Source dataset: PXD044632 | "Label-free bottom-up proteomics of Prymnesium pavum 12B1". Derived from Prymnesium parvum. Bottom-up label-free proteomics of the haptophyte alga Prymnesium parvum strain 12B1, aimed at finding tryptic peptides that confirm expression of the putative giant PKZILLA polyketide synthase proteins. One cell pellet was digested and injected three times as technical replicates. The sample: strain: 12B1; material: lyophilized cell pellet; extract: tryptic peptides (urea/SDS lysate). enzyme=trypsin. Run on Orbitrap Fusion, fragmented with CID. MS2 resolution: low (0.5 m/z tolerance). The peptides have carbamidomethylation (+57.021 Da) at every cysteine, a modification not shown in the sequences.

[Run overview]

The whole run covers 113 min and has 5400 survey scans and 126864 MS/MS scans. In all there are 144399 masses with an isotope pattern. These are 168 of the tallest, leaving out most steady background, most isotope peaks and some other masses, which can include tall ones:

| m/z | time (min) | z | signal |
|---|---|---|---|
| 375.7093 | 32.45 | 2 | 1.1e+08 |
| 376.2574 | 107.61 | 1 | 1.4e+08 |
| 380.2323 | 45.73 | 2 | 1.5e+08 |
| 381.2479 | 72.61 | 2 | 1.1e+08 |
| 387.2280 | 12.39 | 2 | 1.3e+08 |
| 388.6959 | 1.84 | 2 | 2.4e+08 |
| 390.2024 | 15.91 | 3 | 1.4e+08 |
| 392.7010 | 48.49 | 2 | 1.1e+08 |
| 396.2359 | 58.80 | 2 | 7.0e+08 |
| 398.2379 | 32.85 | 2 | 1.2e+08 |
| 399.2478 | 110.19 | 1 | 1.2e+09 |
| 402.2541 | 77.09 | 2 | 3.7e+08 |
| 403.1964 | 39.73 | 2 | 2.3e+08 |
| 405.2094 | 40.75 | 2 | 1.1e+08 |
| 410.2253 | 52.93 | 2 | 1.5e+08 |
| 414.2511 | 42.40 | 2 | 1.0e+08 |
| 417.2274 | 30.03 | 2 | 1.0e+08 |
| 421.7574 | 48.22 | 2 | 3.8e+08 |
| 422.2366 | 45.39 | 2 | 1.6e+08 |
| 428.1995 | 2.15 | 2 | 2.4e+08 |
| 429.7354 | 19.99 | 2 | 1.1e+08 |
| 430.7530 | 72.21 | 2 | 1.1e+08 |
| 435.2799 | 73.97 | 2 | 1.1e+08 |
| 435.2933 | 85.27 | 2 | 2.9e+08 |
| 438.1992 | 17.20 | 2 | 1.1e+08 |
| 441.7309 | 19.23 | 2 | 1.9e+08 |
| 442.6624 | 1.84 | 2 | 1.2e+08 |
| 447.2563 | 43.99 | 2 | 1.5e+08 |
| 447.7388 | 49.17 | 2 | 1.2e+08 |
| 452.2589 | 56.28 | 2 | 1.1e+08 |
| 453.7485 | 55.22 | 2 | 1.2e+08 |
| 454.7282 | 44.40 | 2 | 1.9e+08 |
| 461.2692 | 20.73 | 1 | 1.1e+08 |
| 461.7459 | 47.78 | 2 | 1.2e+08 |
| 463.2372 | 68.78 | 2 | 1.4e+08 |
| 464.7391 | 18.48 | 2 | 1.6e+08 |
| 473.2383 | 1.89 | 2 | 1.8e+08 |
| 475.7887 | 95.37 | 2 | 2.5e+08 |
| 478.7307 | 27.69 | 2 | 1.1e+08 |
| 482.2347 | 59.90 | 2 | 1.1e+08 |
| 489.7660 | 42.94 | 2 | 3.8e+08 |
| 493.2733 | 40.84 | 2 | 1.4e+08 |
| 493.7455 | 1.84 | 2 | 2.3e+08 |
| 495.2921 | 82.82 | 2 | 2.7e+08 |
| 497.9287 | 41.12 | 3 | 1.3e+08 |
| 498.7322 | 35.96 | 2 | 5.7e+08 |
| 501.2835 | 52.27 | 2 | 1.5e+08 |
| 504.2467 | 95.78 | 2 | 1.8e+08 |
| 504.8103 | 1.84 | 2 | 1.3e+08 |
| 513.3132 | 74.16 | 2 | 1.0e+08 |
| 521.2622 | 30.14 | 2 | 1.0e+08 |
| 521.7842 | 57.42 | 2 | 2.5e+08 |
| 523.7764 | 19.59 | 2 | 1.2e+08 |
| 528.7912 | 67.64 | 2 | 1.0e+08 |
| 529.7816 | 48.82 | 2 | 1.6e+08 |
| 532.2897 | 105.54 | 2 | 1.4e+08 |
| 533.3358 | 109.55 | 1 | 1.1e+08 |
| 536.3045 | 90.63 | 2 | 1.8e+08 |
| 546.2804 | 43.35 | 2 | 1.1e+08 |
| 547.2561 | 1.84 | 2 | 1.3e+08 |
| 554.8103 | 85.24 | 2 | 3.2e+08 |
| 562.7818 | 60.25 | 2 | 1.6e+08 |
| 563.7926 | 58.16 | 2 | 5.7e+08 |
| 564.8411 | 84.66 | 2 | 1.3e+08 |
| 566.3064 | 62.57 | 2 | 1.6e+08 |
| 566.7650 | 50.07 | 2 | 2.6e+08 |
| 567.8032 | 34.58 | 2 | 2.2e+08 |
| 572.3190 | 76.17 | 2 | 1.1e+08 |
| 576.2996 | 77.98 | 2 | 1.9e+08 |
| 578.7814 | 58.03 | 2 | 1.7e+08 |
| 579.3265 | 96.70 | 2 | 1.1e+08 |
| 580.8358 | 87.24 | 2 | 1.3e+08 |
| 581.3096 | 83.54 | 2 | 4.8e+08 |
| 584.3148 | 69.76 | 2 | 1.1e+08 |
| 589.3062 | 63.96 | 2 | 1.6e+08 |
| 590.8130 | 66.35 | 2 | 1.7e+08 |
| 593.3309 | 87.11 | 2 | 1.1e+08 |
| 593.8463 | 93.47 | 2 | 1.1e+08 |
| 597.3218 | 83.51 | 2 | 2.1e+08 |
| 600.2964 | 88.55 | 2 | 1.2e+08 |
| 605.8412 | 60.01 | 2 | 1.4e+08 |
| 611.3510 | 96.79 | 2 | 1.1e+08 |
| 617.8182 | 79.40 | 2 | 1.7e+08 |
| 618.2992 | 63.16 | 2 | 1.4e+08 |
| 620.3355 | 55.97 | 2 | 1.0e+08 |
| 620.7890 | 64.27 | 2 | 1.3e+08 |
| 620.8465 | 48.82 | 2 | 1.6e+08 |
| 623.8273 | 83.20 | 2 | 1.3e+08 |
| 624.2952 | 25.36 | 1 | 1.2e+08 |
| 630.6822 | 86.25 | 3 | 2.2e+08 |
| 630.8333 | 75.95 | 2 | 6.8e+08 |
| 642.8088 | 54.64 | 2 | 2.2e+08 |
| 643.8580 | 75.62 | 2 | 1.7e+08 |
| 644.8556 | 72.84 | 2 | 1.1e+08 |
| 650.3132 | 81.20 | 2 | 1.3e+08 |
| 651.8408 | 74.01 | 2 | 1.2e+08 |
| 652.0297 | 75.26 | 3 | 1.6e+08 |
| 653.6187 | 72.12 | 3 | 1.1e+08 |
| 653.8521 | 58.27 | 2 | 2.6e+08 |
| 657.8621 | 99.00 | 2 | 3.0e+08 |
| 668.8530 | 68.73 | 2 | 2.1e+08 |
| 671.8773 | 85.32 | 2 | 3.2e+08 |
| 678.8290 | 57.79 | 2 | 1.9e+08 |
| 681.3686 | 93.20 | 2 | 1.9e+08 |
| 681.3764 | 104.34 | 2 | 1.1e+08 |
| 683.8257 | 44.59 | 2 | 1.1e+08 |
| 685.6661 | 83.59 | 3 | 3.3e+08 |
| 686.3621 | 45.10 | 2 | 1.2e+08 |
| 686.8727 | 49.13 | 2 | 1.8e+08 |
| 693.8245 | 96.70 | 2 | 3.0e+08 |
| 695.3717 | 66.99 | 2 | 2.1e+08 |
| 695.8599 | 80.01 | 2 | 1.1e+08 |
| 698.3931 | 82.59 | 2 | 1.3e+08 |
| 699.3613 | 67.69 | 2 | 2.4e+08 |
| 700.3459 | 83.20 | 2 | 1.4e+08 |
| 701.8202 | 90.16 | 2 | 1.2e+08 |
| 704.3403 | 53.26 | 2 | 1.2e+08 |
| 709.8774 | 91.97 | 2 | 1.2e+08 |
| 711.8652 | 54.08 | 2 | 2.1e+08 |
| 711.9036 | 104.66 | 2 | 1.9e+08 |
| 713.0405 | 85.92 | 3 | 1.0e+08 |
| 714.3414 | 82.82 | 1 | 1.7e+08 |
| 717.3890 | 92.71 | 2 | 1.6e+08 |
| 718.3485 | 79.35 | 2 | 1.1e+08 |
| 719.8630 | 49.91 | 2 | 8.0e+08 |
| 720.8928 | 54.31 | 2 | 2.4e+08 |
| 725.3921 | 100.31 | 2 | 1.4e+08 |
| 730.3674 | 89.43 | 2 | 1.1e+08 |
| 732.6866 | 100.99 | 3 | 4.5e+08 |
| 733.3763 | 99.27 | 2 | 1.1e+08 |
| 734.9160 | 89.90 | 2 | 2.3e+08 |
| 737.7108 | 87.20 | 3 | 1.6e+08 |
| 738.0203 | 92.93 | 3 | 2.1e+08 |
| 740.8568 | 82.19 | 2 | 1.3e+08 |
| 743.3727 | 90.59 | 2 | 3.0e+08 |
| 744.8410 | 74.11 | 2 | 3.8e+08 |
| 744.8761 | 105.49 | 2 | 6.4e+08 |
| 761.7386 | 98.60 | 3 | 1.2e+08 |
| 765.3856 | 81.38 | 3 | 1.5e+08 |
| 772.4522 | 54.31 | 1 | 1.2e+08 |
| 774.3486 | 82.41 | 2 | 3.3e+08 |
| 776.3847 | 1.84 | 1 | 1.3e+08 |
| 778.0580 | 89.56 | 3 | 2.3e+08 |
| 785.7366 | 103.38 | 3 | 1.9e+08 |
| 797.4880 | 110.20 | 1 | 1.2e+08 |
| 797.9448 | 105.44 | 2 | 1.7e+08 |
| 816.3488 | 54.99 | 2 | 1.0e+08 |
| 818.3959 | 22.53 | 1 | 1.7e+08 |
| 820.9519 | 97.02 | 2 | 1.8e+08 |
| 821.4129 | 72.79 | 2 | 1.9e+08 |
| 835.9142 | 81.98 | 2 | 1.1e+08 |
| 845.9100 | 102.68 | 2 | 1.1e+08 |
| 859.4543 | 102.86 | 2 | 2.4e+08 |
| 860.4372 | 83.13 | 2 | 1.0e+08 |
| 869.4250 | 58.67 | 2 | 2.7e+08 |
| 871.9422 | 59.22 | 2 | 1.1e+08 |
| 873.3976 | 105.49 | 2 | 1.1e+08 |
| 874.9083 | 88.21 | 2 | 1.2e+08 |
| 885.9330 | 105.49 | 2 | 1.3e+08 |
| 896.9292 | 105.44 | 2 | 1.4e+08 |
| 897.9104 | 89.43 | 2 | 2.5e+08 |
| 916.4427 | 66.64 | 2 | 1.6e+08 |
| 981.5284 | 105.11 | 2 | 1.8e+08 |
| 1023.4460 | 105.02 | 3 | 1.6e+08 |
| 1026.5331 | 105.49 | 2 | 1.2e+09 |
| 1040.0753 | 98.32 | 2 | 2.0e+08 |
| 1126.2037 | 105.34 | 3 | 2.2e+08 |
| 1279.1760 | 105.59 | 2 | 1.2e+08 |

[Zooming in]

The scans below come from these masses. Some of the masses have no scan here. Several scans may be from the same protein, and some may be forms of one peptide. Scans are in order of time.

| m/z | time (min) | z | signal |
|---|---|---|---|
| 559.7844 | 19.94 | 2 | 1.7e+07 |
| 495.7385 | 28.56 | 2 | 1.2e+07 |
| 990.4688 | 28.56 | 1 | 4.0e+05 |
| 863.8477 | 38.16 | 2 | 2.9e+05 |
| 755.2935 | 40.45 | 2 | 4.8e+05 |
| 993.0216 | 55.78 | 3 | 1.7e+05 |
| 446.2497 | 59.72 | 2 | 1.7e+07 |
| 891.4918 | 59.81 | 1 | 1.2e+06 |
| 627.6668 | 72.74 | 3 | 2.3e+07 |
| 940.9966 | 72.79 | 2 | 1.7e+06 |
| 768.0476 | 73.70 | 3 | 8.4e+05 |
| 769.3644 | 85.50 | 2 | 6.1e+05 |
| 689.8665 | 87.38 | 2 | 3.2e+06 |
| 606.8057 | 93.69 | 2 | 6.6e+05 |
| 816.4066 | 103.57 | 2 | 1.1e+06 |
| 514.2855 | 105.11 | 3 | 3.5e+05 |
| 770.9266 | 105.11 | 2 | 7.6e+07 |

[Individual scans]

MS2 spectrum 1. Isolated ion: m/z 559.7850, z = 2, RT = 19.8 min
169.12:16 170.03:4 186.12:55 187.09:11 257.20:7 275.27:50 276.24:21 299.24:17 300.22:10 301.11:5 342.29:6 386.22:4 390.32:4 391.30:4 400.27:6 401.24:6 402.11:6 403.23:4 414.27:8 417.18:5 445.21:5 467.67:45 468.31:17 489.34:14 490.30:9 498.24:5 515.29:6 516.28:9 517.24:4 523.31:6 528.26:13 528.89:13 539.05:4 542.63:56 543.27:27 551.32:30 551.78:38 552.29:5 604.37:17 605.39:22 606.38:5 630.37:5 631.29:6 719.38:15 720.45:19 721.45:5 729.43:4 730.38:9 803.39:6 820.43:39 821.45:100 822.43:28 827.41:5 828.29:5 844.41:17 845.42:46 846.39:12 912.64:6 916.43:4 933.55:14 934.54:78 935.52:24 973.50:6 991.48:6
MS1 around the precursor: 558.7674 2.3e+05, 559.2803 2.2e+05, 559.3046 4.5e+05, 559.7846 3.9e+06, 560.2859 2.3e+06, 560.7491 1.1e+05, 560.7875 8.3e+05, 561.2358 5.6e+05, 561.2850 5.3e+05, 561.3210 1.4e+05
Match: GQITDDVDKK - near certain, 99%
Fragment ions: 169.12 b_2-NH3 | 186.12 b_2 | 257.20 y_2-H2O | 275.27 y_2 | 299.24 b_3 | 390.32 y_3 | 400.27 b_4 | 467.67 y_8(2+) | 489.34 y_4 | 498.24 b_5-NH3 | 515.29 b_5 | 604.37 y_5 | 630.37 b_6 | 719.38 y_6 | 729.43 b_7 | 803.39 y_7-NH3 | 820.43 y_7 | 827.41 b_8-NH3 | 844.41 b_8 | 916.43 y_8-NH3 | 933.55 y_8

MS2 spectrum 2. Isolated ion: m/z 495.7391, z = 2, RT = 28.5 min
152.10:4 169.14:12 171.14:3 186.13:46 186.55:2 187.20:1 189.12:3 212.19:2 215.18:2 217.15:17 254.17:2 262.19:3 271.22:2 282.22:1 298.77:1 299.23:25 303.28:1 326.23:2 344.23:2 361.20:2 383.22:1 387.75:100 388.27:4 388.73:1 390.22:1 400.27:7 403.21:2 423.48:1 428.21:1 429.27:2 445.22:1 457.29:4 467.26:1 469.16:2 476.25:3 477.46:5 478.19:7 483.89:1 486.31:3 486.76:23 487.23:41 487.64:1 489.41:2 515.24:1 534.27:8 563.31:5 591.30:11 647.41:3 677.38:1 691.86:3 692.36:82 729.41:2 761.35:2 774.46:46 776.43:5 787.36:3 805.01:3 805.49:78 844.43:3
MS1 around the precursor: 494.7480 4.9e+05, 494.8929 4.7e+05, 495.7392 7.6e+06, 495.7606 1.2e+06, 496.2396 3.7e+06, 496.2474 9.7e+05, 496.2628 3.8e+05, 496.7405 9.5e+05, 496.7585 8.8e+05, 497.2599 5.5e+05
Against scan 1, the neutral mass is about 128.09 Da lighter. The peaks in common include that scan's b_2, b_3, b_4, b_7 and b_8. Moved by the same mass: that scan's y_3 to 262.19 (y_2 here), y_5 to 476.25 (y_4 here), y_6 to 591.30 (y_5 here), y_7 to 692.36 (y_6 here), y_8 to 805.49 (y_7 here).
Match: GQITDDVDK - near certain, 99%
Fragment ions: 169.14 b_2-NH3 | 186.13 b_2 | 262.19 y_2 | 299.23 b_3 | 400.27 b_4 | 476.25 y_4 | 486.76 precursor-H2O(2+) | 591.30 y_5 | 692.36 y_6 | 729.41 b_7 | 787.36 y_7-H2O | 805.49 y_7 | 844.43 b_8

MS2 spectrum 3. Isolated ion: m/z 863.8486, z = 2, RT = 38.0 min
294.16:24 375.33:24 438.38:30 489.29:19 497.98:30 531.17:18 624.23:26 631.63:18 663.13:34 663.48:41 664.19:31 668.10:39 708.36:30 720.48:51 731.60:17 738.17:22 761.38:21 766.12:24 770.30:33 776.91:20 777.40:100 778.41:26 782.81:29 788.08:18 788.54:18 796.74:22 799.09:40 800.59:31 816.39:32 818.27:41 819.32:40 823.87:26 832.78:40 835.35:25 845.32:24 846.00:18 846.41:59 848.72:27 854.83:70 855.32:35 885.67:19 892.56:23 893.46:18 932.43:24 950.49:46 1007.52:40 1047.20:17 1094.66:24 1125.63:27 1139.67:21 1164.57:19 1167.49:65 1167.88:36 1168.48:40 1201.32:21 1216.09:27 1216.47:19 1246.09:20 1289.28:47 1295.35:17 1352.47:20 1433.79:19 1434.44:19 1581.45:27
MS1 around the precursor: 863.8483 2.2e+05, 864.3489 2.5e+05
Match: TSADGQCDDGGP[Oxidation]GAQFK - likely, 65%
Fragment ions: 294.16 y_2 | 375.33 b_4 | 663.48 y_6 | 720.48 y_7 or b_7 | 770.30 y_15(2+) | 777.40 y_8 | 778.41 y_8 13C | 835.35 b_8 | 854.83 precursor-H2O(2+) | 892.56 y_9 | 932.43 b_9-H2O | 950.49 b_9 | 1007.52 y_10 | 1167.49 y_11 | 1216.47 b_13-H2O | 1352.47 y_13 | 1433.79 b_15

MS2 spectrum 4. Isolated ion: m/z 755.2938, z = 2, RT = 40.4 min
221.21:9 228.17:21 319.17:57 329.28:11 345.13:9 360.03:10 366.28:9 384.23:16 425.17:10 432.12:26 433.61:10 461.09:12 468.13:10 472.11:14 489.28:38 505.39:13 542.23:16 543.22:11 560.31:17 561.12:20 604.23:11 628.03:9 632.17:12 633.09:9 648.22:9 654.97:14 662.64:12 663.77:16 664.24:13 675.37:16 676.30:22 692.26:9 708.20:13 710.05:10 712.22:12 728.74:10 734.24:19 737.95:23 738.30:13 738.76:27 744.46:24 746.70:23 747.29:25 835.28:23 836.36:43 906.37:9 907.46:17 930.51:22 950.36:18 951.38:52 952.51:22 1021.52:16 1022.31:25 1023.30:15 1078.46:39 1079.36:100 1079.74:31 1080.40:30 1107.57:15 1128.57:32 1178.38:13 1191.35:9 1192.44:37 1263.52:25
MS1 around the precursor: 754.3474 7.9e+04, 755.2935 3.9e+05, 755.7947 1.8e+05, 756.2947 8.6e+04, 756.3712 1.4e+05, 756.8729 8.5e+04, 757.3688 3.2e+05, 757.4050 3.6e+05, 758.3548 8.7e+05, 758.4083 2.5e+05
Match: SCALGADCADCGPR - near certain, 99%
Fragment ions: 319.17 b_3 | 329.28 y_3 | 432.12 b_4 | 489.28 y_4 or b_5 | 542.23 b_6-H2O | 560.31 b_6 | 604.23 y_5 | 675.37 y_6 or b_7 | 835.28 y_7 or b_8 | 906.37 b_9 | 950.36 y_8 | 1021.52 y_9 | 1078.46 y_10

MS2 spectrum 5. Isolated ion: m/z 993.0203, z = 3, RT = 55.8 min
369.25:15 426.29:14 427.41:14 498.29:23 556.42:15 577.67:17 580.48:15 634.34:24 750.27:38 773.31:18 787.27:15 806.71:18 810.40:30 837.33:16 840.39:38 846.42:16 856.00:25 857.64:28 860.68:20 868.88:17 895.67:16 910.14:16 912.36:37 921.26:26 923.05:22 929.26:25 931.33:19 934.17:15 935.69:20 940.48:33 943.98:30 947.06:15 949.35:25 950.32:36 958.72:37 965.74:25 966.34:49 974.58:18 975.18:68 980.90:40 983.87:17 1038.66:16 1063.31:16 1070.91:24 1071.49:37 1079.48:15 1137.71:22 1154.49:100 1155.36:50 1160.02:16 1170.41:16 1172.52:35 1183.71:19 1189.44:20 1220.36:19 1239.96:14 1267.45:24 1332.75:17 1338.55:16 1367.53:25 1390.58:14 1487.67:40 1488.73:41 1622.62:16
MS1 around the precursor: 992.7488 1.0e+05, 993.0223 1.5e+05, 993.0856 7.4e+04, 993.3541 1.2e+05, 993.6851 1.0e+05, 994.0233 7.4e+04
Match: DGECDDSGPGSEGNTCALGSDCTDCSPR selected as M+1 - very likely, 90%
Fragment ions: 577.67 y_10(2+) | 634.34 y_5 | 750.27 y_13(2+) | 846.42 b_17-H2O(2+) | 857.64 y_15(2+) | 931.33 b_19-H2O(2+) | 940.48 b_19(2+) | 950.32 y_17(2+) | 975.18 b_20-H2O(2+) | 983.87 b_20(2+) | 1070.91 y_20(2+) | 1079.48 y_9-H2O | 1154.49 y_10 | 1155.36 y_10 13C | 1267.45 y_11 | 1338.55 y_12

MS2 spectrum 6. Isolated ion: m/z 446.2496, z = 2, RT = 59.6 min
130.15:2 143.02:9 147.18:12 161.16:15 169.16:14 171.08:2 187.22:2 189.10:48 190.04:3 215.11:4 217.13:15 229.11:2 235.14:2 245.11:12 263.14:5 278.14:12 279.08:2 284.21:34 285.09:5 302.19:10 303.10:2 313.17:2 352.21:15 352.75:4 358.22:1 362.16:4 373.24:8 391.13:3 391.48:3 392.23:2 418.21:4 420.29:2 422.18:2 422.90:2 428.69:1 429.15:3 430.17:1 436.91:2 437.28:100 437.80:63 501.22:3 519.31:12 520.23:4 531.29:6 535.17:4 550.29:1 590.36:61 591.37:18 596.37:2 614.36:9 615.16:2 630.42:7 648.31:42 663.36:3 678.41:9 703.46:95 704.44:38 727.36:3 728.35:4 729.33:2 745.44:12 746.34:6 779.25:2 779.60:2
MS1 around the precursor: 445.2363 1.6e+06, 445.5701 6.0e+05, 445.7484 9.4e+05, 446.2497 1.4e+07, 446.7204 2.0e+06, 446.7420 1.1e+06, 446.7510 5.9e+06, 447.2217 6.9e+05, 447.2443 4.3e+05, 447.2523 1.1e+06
Match: STIAQLMK - near certain, 99%
Fragment ions: 130.15 y_1-NH3 | 147.18 y_1 | 161.16 a_2 | 189.10 b_2 | 278.14 y_2 | 284.21 b_3-H2O | 302.19 b_3 | 352.21 y_6(2+) | 373.24 b_4 | 391.13 y_3 | 437.28 precursor-H2O(2+) | 519.31 y_4 | 520.23 y_4 13C | 590.36 y_5 | 591.37 y_5 13C | 596.37 b_6-H2O | 614.36 b_6 | 703.46 y_6 | 704.44 y_6 13C | 727.36 b_7-H2O | 728.35 b_7-NH3 | 729.33 b_7-NH3 13C | 745.44 b_7 | 746.34 b_7 13C

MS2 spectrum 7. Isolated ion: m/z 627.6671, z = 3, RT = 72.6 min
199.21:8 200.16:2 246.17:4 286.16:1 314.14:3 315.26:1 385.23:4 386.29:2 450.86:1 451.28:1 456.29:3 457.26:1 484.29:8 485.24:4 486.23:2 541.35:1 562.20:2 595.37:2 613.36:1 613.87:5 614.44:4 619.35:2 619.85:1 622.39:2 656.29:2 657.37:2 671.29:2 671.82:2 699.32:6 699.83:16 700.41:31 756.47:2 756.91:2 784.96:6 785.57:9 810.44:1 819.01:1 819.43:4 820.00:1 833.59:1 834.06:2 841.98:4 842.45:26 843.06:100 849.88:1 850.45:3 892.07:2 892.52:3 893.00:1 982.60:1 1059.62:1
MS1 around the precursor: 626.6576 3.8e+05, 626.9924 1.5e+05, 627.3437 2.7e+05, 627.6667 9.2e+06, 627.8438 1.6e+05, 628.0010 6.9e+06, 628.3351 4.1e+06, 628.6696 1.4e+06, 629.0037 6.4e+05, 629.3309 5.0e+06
Match: VVDGLGDPIDGKGPVTDVK - very likely, 90%
Fragment ions: 199.21 b_2 | 246.17 y_2 | 314.14 b_3 | 456.29 a_5 | 484.29 b_5 | 699.83 y_14(2+) | 841.98 y_17(2+)

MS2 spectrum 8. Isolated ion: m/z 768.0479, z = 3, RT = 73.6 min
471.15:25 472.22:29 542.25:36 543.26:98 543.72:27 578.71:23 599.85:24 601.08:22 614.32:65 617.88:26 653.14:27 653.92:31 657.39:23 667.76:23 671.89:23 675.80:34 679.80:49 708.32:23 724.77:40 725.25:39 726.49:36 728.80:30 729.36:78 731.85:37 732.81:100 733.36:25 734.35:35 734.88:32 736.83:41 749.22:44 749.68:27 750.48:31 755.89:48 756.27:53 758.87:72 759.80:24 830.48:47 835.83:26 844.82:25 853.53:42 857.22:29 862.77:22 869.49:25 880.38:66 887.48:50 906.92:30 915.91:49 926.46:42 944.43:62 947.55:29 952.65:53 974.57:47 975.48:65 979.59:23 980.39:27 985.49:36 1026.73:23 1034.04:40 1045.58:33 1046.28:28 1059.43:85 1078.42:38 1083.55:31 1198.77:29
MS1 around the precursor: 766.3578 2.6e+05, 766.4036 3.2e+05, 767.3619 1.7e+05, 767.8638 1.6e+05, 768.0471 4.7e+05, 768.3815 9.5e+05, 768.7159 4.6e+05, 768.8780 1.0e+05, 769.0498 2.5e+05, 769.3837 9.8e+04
Match: LASSLGKPVVMDCGGTDAPLDAK - near certain, 99%
Fragment ions: 472.22 b_5 | 542.25 b_11(2+) | 543.26 y_5 | 543.72 y_11-H2O(2+) | 599.85 b_12(2+) | 614.32 y_6 | 657.39 b_7 | 675.80 y_13(2+) | 679.80 b_13(2+) | 708.32 b_14(2+) | 725.25 y_14(2+) | 729.36 y_7 | 736.83 b_15(2+) | 830.48 y_8 | 844.82 b_17(2+) | 853.53 b_9 | 869.49 y_9-H2O | 880.38 b_18(2+) | 887.48 y_9 | 906.92 y_18-H2O(2+) | 915.91 y_18(2+) | 944.43 y_10 | 952.65 b_10 | 985.49 b_20(2+) | 1059.43 y_21(2+) | 1078.42 b_22(2+) | 1083.55 b_11 | 1198.77 b_12

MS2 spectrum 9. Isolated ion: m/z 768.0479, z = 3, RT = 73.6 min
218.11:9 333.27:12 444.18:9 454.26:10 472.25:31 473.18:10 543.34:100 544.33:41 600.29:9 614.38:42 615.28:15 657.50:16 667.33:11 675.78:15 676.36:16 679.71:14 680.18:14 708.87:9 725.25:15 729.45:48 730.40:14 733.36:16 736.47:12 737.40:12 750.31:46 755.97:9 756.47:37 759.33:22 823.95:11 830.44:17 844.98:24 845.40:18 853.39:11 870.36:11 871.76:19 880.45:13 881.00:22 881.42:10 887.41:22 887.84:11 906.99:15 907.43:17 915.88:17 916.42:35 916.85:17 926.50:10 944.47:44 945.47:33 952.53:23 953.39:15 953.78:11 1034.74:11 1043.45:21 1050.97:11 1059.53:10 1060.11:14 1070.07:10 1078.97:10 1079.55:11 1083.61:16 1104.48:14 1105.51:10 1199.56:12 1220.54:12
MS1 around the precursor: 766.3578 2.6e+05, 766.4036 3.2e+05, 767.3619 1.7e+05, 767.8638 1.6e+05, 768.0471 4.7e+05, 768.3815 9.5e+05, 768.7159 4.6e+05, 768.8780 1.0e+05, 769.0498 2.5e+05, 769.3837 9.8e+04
Same precursor as scan 8 and at about the same time. Recurring here: scan 8's y_6, y_7, y_8, y_9, y_10, y_13(2+), y_14(2+) and y_21(2+).
Match: LASSLGKPVVMDCGGTDAPLDAK - near certain, 99%
Fragment ions: 218.11 y_2 | 333.27 y_3 | 444.18 y_9(2+) or a_5 | 454.26 b_5-H2O | 472.25 b_5 | 473.18 b_5 13C | 543.34 y_5 | 544.33 y_5 13C | 600.29 b_12(2+) | 614.38 y_6 | 615.28 y_6 13C | 657.50 b_7 | 675.78 y_13(2+) | 680.18 b_13(2+) | 725.25 y_14(2+) | 729.45 y_7 | 730.40 y_7 13C | 736.47 b_8-H2O | 830.44 y_8 | 844.98 b_17(2+) | 880.45 b_18(2+) | 887.41 y_9 | 916.42 y_18(2+) | 926.50 y_10-H2O | 944.47 y_10 | 945.47 y_10 13C | 952.53 b_10 | 953.39 b_10 13C | 1059.53 y_21(2+) | 1083.61 b_11 | 1104.48 y_11 | 1105.51 y_11 13C

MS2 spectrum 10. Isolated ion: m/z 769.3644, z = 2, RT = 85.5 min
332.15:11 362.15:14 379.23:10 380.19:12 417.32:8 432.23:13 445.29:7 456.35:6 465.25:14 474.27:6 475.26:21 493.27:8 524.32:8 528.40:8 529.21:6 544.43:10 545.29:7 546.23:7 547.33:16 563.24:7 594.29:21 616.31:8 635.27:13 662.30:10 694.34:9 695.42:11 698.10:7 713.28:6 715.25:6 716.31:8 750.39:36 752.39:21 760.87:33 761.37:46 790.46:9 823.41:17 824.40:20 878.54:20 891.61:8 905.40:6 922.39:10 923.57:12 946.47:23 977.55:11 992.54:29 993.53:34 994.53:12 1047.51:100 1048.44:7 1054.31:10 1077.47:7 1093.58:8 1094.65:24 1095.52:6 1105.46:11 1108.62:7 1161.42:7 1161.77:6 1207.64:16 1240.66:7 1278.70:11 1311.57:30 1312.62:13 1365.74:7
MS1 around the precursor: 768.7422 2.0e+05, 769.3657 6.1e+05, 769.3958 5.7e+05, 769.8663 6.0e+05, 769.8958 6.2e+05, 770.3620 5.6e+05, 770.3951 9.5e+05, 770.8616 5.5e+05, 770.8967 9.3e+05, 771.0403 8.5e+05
Match: VQAGEMVEFDSGLR - very likely, 90%
Fragment ions: 432.23 y_4 | 547.33 y_5 | 616.31 b_6 | 694.34 y_6 | 715.25 b_7 | 823.41 y_7 | 905.40 y_8-NH3 | 922.39 y_8

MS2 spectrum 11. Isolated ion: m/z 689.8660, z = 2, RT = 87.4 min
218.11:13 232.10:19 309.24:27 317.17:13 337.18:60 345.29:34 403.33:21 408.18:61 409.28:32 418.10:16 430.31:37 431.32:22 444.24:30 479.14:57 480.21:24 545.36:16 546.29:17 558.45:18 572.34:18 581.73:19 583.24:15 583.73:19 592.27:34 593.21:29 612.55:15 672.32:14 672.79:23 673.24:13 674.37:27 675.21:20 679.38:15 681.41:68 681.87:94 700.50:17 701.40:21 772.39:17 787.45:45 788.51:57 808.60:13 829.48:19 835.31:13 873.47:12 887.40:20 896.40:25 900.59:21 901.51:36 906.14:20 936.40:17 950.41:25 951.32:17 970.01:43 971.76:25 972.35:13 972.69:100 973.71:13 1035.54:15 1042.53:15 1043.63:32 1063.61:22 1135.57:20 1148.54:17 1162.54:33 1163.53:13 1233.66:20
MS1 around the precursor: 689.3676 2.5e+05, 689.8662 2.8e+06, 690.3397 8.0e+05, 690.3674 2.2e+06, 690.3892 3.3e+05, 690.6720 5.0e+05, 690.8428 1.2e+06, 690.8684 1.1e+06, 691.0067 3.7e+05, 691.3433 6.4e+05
Match: [Formyl]-GNHAAILEDIVAK - very likely, 85%
Fragment ions: 218.11 y_2 | 309.24 a_3 | 317.17 y_3 | 337.18 b_3 | 408.18 b_4 | 430.31 y_4 | 479.14 b_5 | 480.21 b_5 13C | 545.36 y_5 | 592.27 b_6 | 674.37 y_6 | 787.45 y_7 | 900.59 y_8 | 1042.53 y_10

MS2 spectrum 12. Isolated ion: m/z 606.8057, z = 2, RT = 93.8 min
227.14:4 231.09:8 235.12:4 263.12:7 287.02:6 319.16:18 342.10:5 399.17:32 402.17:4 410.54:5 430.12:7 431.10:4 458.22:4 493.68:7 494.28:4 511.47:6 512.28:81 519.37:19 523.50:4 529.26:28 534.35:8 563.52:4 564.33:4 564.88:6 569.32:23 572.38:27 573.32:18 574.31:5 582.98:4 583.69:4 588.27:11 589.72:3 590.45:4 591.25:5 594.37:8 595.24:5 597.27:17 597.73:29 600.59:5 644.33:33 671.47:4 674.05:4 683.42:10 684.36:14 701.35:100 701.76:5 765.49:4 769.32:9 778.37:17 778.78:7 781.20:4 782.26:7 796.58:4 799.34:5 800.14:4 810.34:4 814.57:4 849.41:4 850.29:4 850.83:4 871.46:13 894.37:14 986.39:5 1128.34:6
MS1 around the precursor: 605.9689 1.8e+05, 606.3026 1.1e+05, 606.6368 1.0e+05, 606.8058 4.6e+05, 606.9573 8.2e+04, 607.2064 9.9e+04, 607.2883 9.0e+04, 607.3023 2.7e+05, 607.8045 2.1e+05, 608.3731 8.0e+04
Match: [Formyl]-VVDGLGDPIDGK - very likely, 90%
Fragment ions: 227.14 b_2 | 319.16 y_3 | 342.10 b_3 | 399.17 b_4 | 494.28 b_5-H2O | 512.28 b_5 | 529.26 y_5 | 534.35 y_11-H2O(2+) | 569.32 b_6 | 597.73 precursor-H2O(2+) | 644.33 y_6 | 683.42 y_7-H2O | 684.36 b_7 | 701.35 y_7 | 814.57 y_8 | 871.46 y_9 | 894.37 b_9 | 986.39 y_10

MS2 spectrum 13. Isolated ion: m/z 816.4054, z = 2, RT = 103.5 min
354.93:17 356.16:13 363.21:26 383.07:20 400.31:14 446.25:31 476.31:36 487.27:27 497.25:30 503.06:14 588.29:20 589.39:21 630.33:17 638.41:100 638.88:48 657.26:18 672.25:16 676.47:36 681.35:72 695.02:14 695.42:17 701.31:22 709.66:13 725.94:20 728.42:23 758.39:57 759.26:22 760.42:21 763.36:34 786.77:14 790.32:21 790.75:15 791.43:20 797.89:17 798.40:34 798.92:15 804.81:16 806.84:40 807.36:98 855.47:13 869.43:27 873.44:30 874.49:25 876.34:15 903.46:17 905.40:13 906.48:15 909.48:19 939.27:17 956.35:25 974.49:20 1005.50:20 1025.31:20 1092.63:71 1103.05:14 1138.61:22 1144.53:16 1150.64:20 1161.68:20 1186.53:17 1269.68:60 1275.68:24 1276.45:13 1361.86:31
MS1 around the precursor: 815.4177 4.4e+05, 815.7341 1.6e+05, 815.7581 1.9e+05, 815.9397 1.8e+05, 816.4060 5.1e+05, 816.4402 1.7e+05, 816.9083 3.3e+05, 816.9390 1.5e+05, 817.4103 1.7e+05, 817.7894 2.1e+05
Match: [Formyl]-NQPTASELSSIIESK - very likely, 85%
Fragment ions: 363.21 y_3 | 476.31 y_4 | 589.39 y_5 | 676.47 y_6 | 681.35 y_13(2+) | 763.36 y_7 | 807.36 precursor-H2O(2+) | 869.43 b_8 | 956.35 b_9 | 1005.50 y_9 | 1092.63 y_10 | 1138.61 b_11-H2O | 1269.68 b_12 | 1361.86 y_13

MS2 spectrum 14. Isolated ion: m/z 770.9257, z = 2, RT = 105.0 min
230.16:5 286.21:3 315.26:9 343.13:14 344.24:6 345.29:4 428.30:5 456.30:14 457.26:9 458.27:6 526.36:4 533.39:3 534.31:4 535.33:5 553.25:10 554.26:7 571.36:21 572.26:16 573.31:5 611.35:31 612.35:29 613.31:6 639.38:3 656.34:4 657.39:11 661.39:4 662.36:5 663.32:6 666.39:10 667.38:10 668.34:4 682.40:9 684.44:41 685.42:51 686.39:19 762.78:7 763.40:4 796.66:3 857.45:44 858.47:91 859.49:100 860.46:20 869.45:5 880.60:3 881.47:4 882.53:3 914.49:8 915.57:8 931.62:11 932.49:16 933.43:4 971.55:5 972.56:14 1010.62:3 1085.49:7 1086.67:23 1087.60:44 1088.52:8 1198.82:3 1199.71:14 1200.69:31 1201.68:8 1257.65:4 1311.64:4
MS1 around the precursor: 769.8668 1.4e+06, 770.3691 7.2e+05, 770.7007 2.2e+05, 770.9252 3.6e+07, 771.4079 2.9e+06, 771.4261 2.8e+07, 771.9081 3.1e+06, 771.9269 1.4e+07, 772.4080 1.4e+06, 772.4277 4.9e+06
Match: TGAIIDIPVGAGMLGR - near certain, 99%
Fragment ions: 230.16 b_3 | 315.26 a_4 | 343.13 b_4 | 345.29 y_3 | 428.30 a_5 | 456.30 b_5 | 533.39 y_5 | 534.31 y_11-H2O(2+) | 553.25 b_6-H2O | 571.36 b_6 | 661.39 y_7 | 666.39 b_7-H2O | 667.38 b_7-NH3 | 668.34 b_7-NH3 13C | 684.44 b_7 | 763.40 b_8-H2O | 857.45 y_9 | 880.60 b_9 | 1085.49 y_11 | 1198.82 y_12 | 1311.64 y_13

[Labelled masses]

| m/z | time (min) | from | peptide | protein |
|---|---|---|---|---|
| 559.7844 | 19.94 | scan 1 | GQITDDVDKK | ATP synthase subunit alpha (A0AB34IZR1) |
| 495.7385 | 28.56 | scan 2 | GQITDDVDK | ATP synthase subunit alpha (A0AB34IZR1) |
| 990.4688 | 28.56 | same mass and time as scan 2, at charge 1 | GQITDDVDK | ATP synthase subunit alpha (A0AB34IZR1) |
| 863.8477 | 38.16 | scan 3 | TSADGQCDDGGP[Oxidation]GAQFK (uncertain) | Uncharacterized protein (A0AB34J0R8), if the peptide is right |
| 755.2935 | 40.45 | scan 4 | SCALGADCADCGPR | Uncharacterized protein (A0AB34J0R8) |
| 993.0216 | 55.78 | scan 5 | DGECDDSGPGSEGNTCALGSDCTDCSPR selected as M+1 | Uncharacterized protein (A0AB34J0R8) |
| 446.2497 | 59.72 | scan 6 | STIAQLMK | ATP synthase subunit alpha (A0AB34IZR1) |
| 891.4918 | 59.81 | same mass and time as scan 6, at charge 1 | STIAQLMK | ATP synthase subunit alpha (A0AB34IZR1) |
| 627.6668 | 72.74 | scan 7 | VVDGLGDPIDGKGPVTDVK | ATP synthase subunit alpha (A0AB34IZR1) |
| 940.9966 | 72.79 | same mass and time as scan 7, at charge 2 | VVDGLGDPIDGKGPVTDVK | ATP synthase subunit alpha (A0AB34IZR1) |
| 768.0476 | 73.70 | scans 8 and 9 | LASSLGKPVVMDCGGTDAPLDAK | Carbohydrate kinase PfkB domain-containing protein (A0AB34JC80) |
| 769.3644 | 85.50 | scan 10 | VQAGEMVEFDSGLR | ATP synthase subunit alpha (A0AB34IZR1) |
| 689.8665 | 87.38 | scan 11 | [Formyl]-GNHAAILEDIVAK | ATP synthase subunit alpha (A0AB34IZR1) |
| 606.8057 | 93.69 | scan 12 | [Formyl]-VVDGLGDPIDGK | ATP synthase subunit alpha (A0AB34IZR1) |
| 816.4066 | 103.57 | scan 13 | [Formyl]-NQPTASELSSIIESK | ATP synthase subunit alpha (A0AB34IZR1) |
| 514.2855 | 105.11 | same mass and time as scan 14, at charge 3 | TGAIIDIPVGAGMLGR | ATP synthase subunit alpha (A0AB34IZR1) |
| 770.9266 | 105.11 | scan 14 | TGAIIDIPVGAGMLGR | ATP synthase subunit alpha (A0AB34IZR1) |

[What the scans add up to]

- Scans 1, 2, 6, 7, 10, 11, 12, 13 and 14: 9 peptides of ATP synthase subunit alpha (AB1Y20_004605, A0AB34IZR1). These scans cover residues 72-86, 117-130, 161-195, 281-288 and 544-566 of its 580 residues.
- Scans 4 and 5: 2 peptides of Uncharacterized protein (AB1Y20_006591, A0AB34J0R8). These scans cover residues 37-64 and 97-110 of its 639 residues. Scan 3 may belong here too.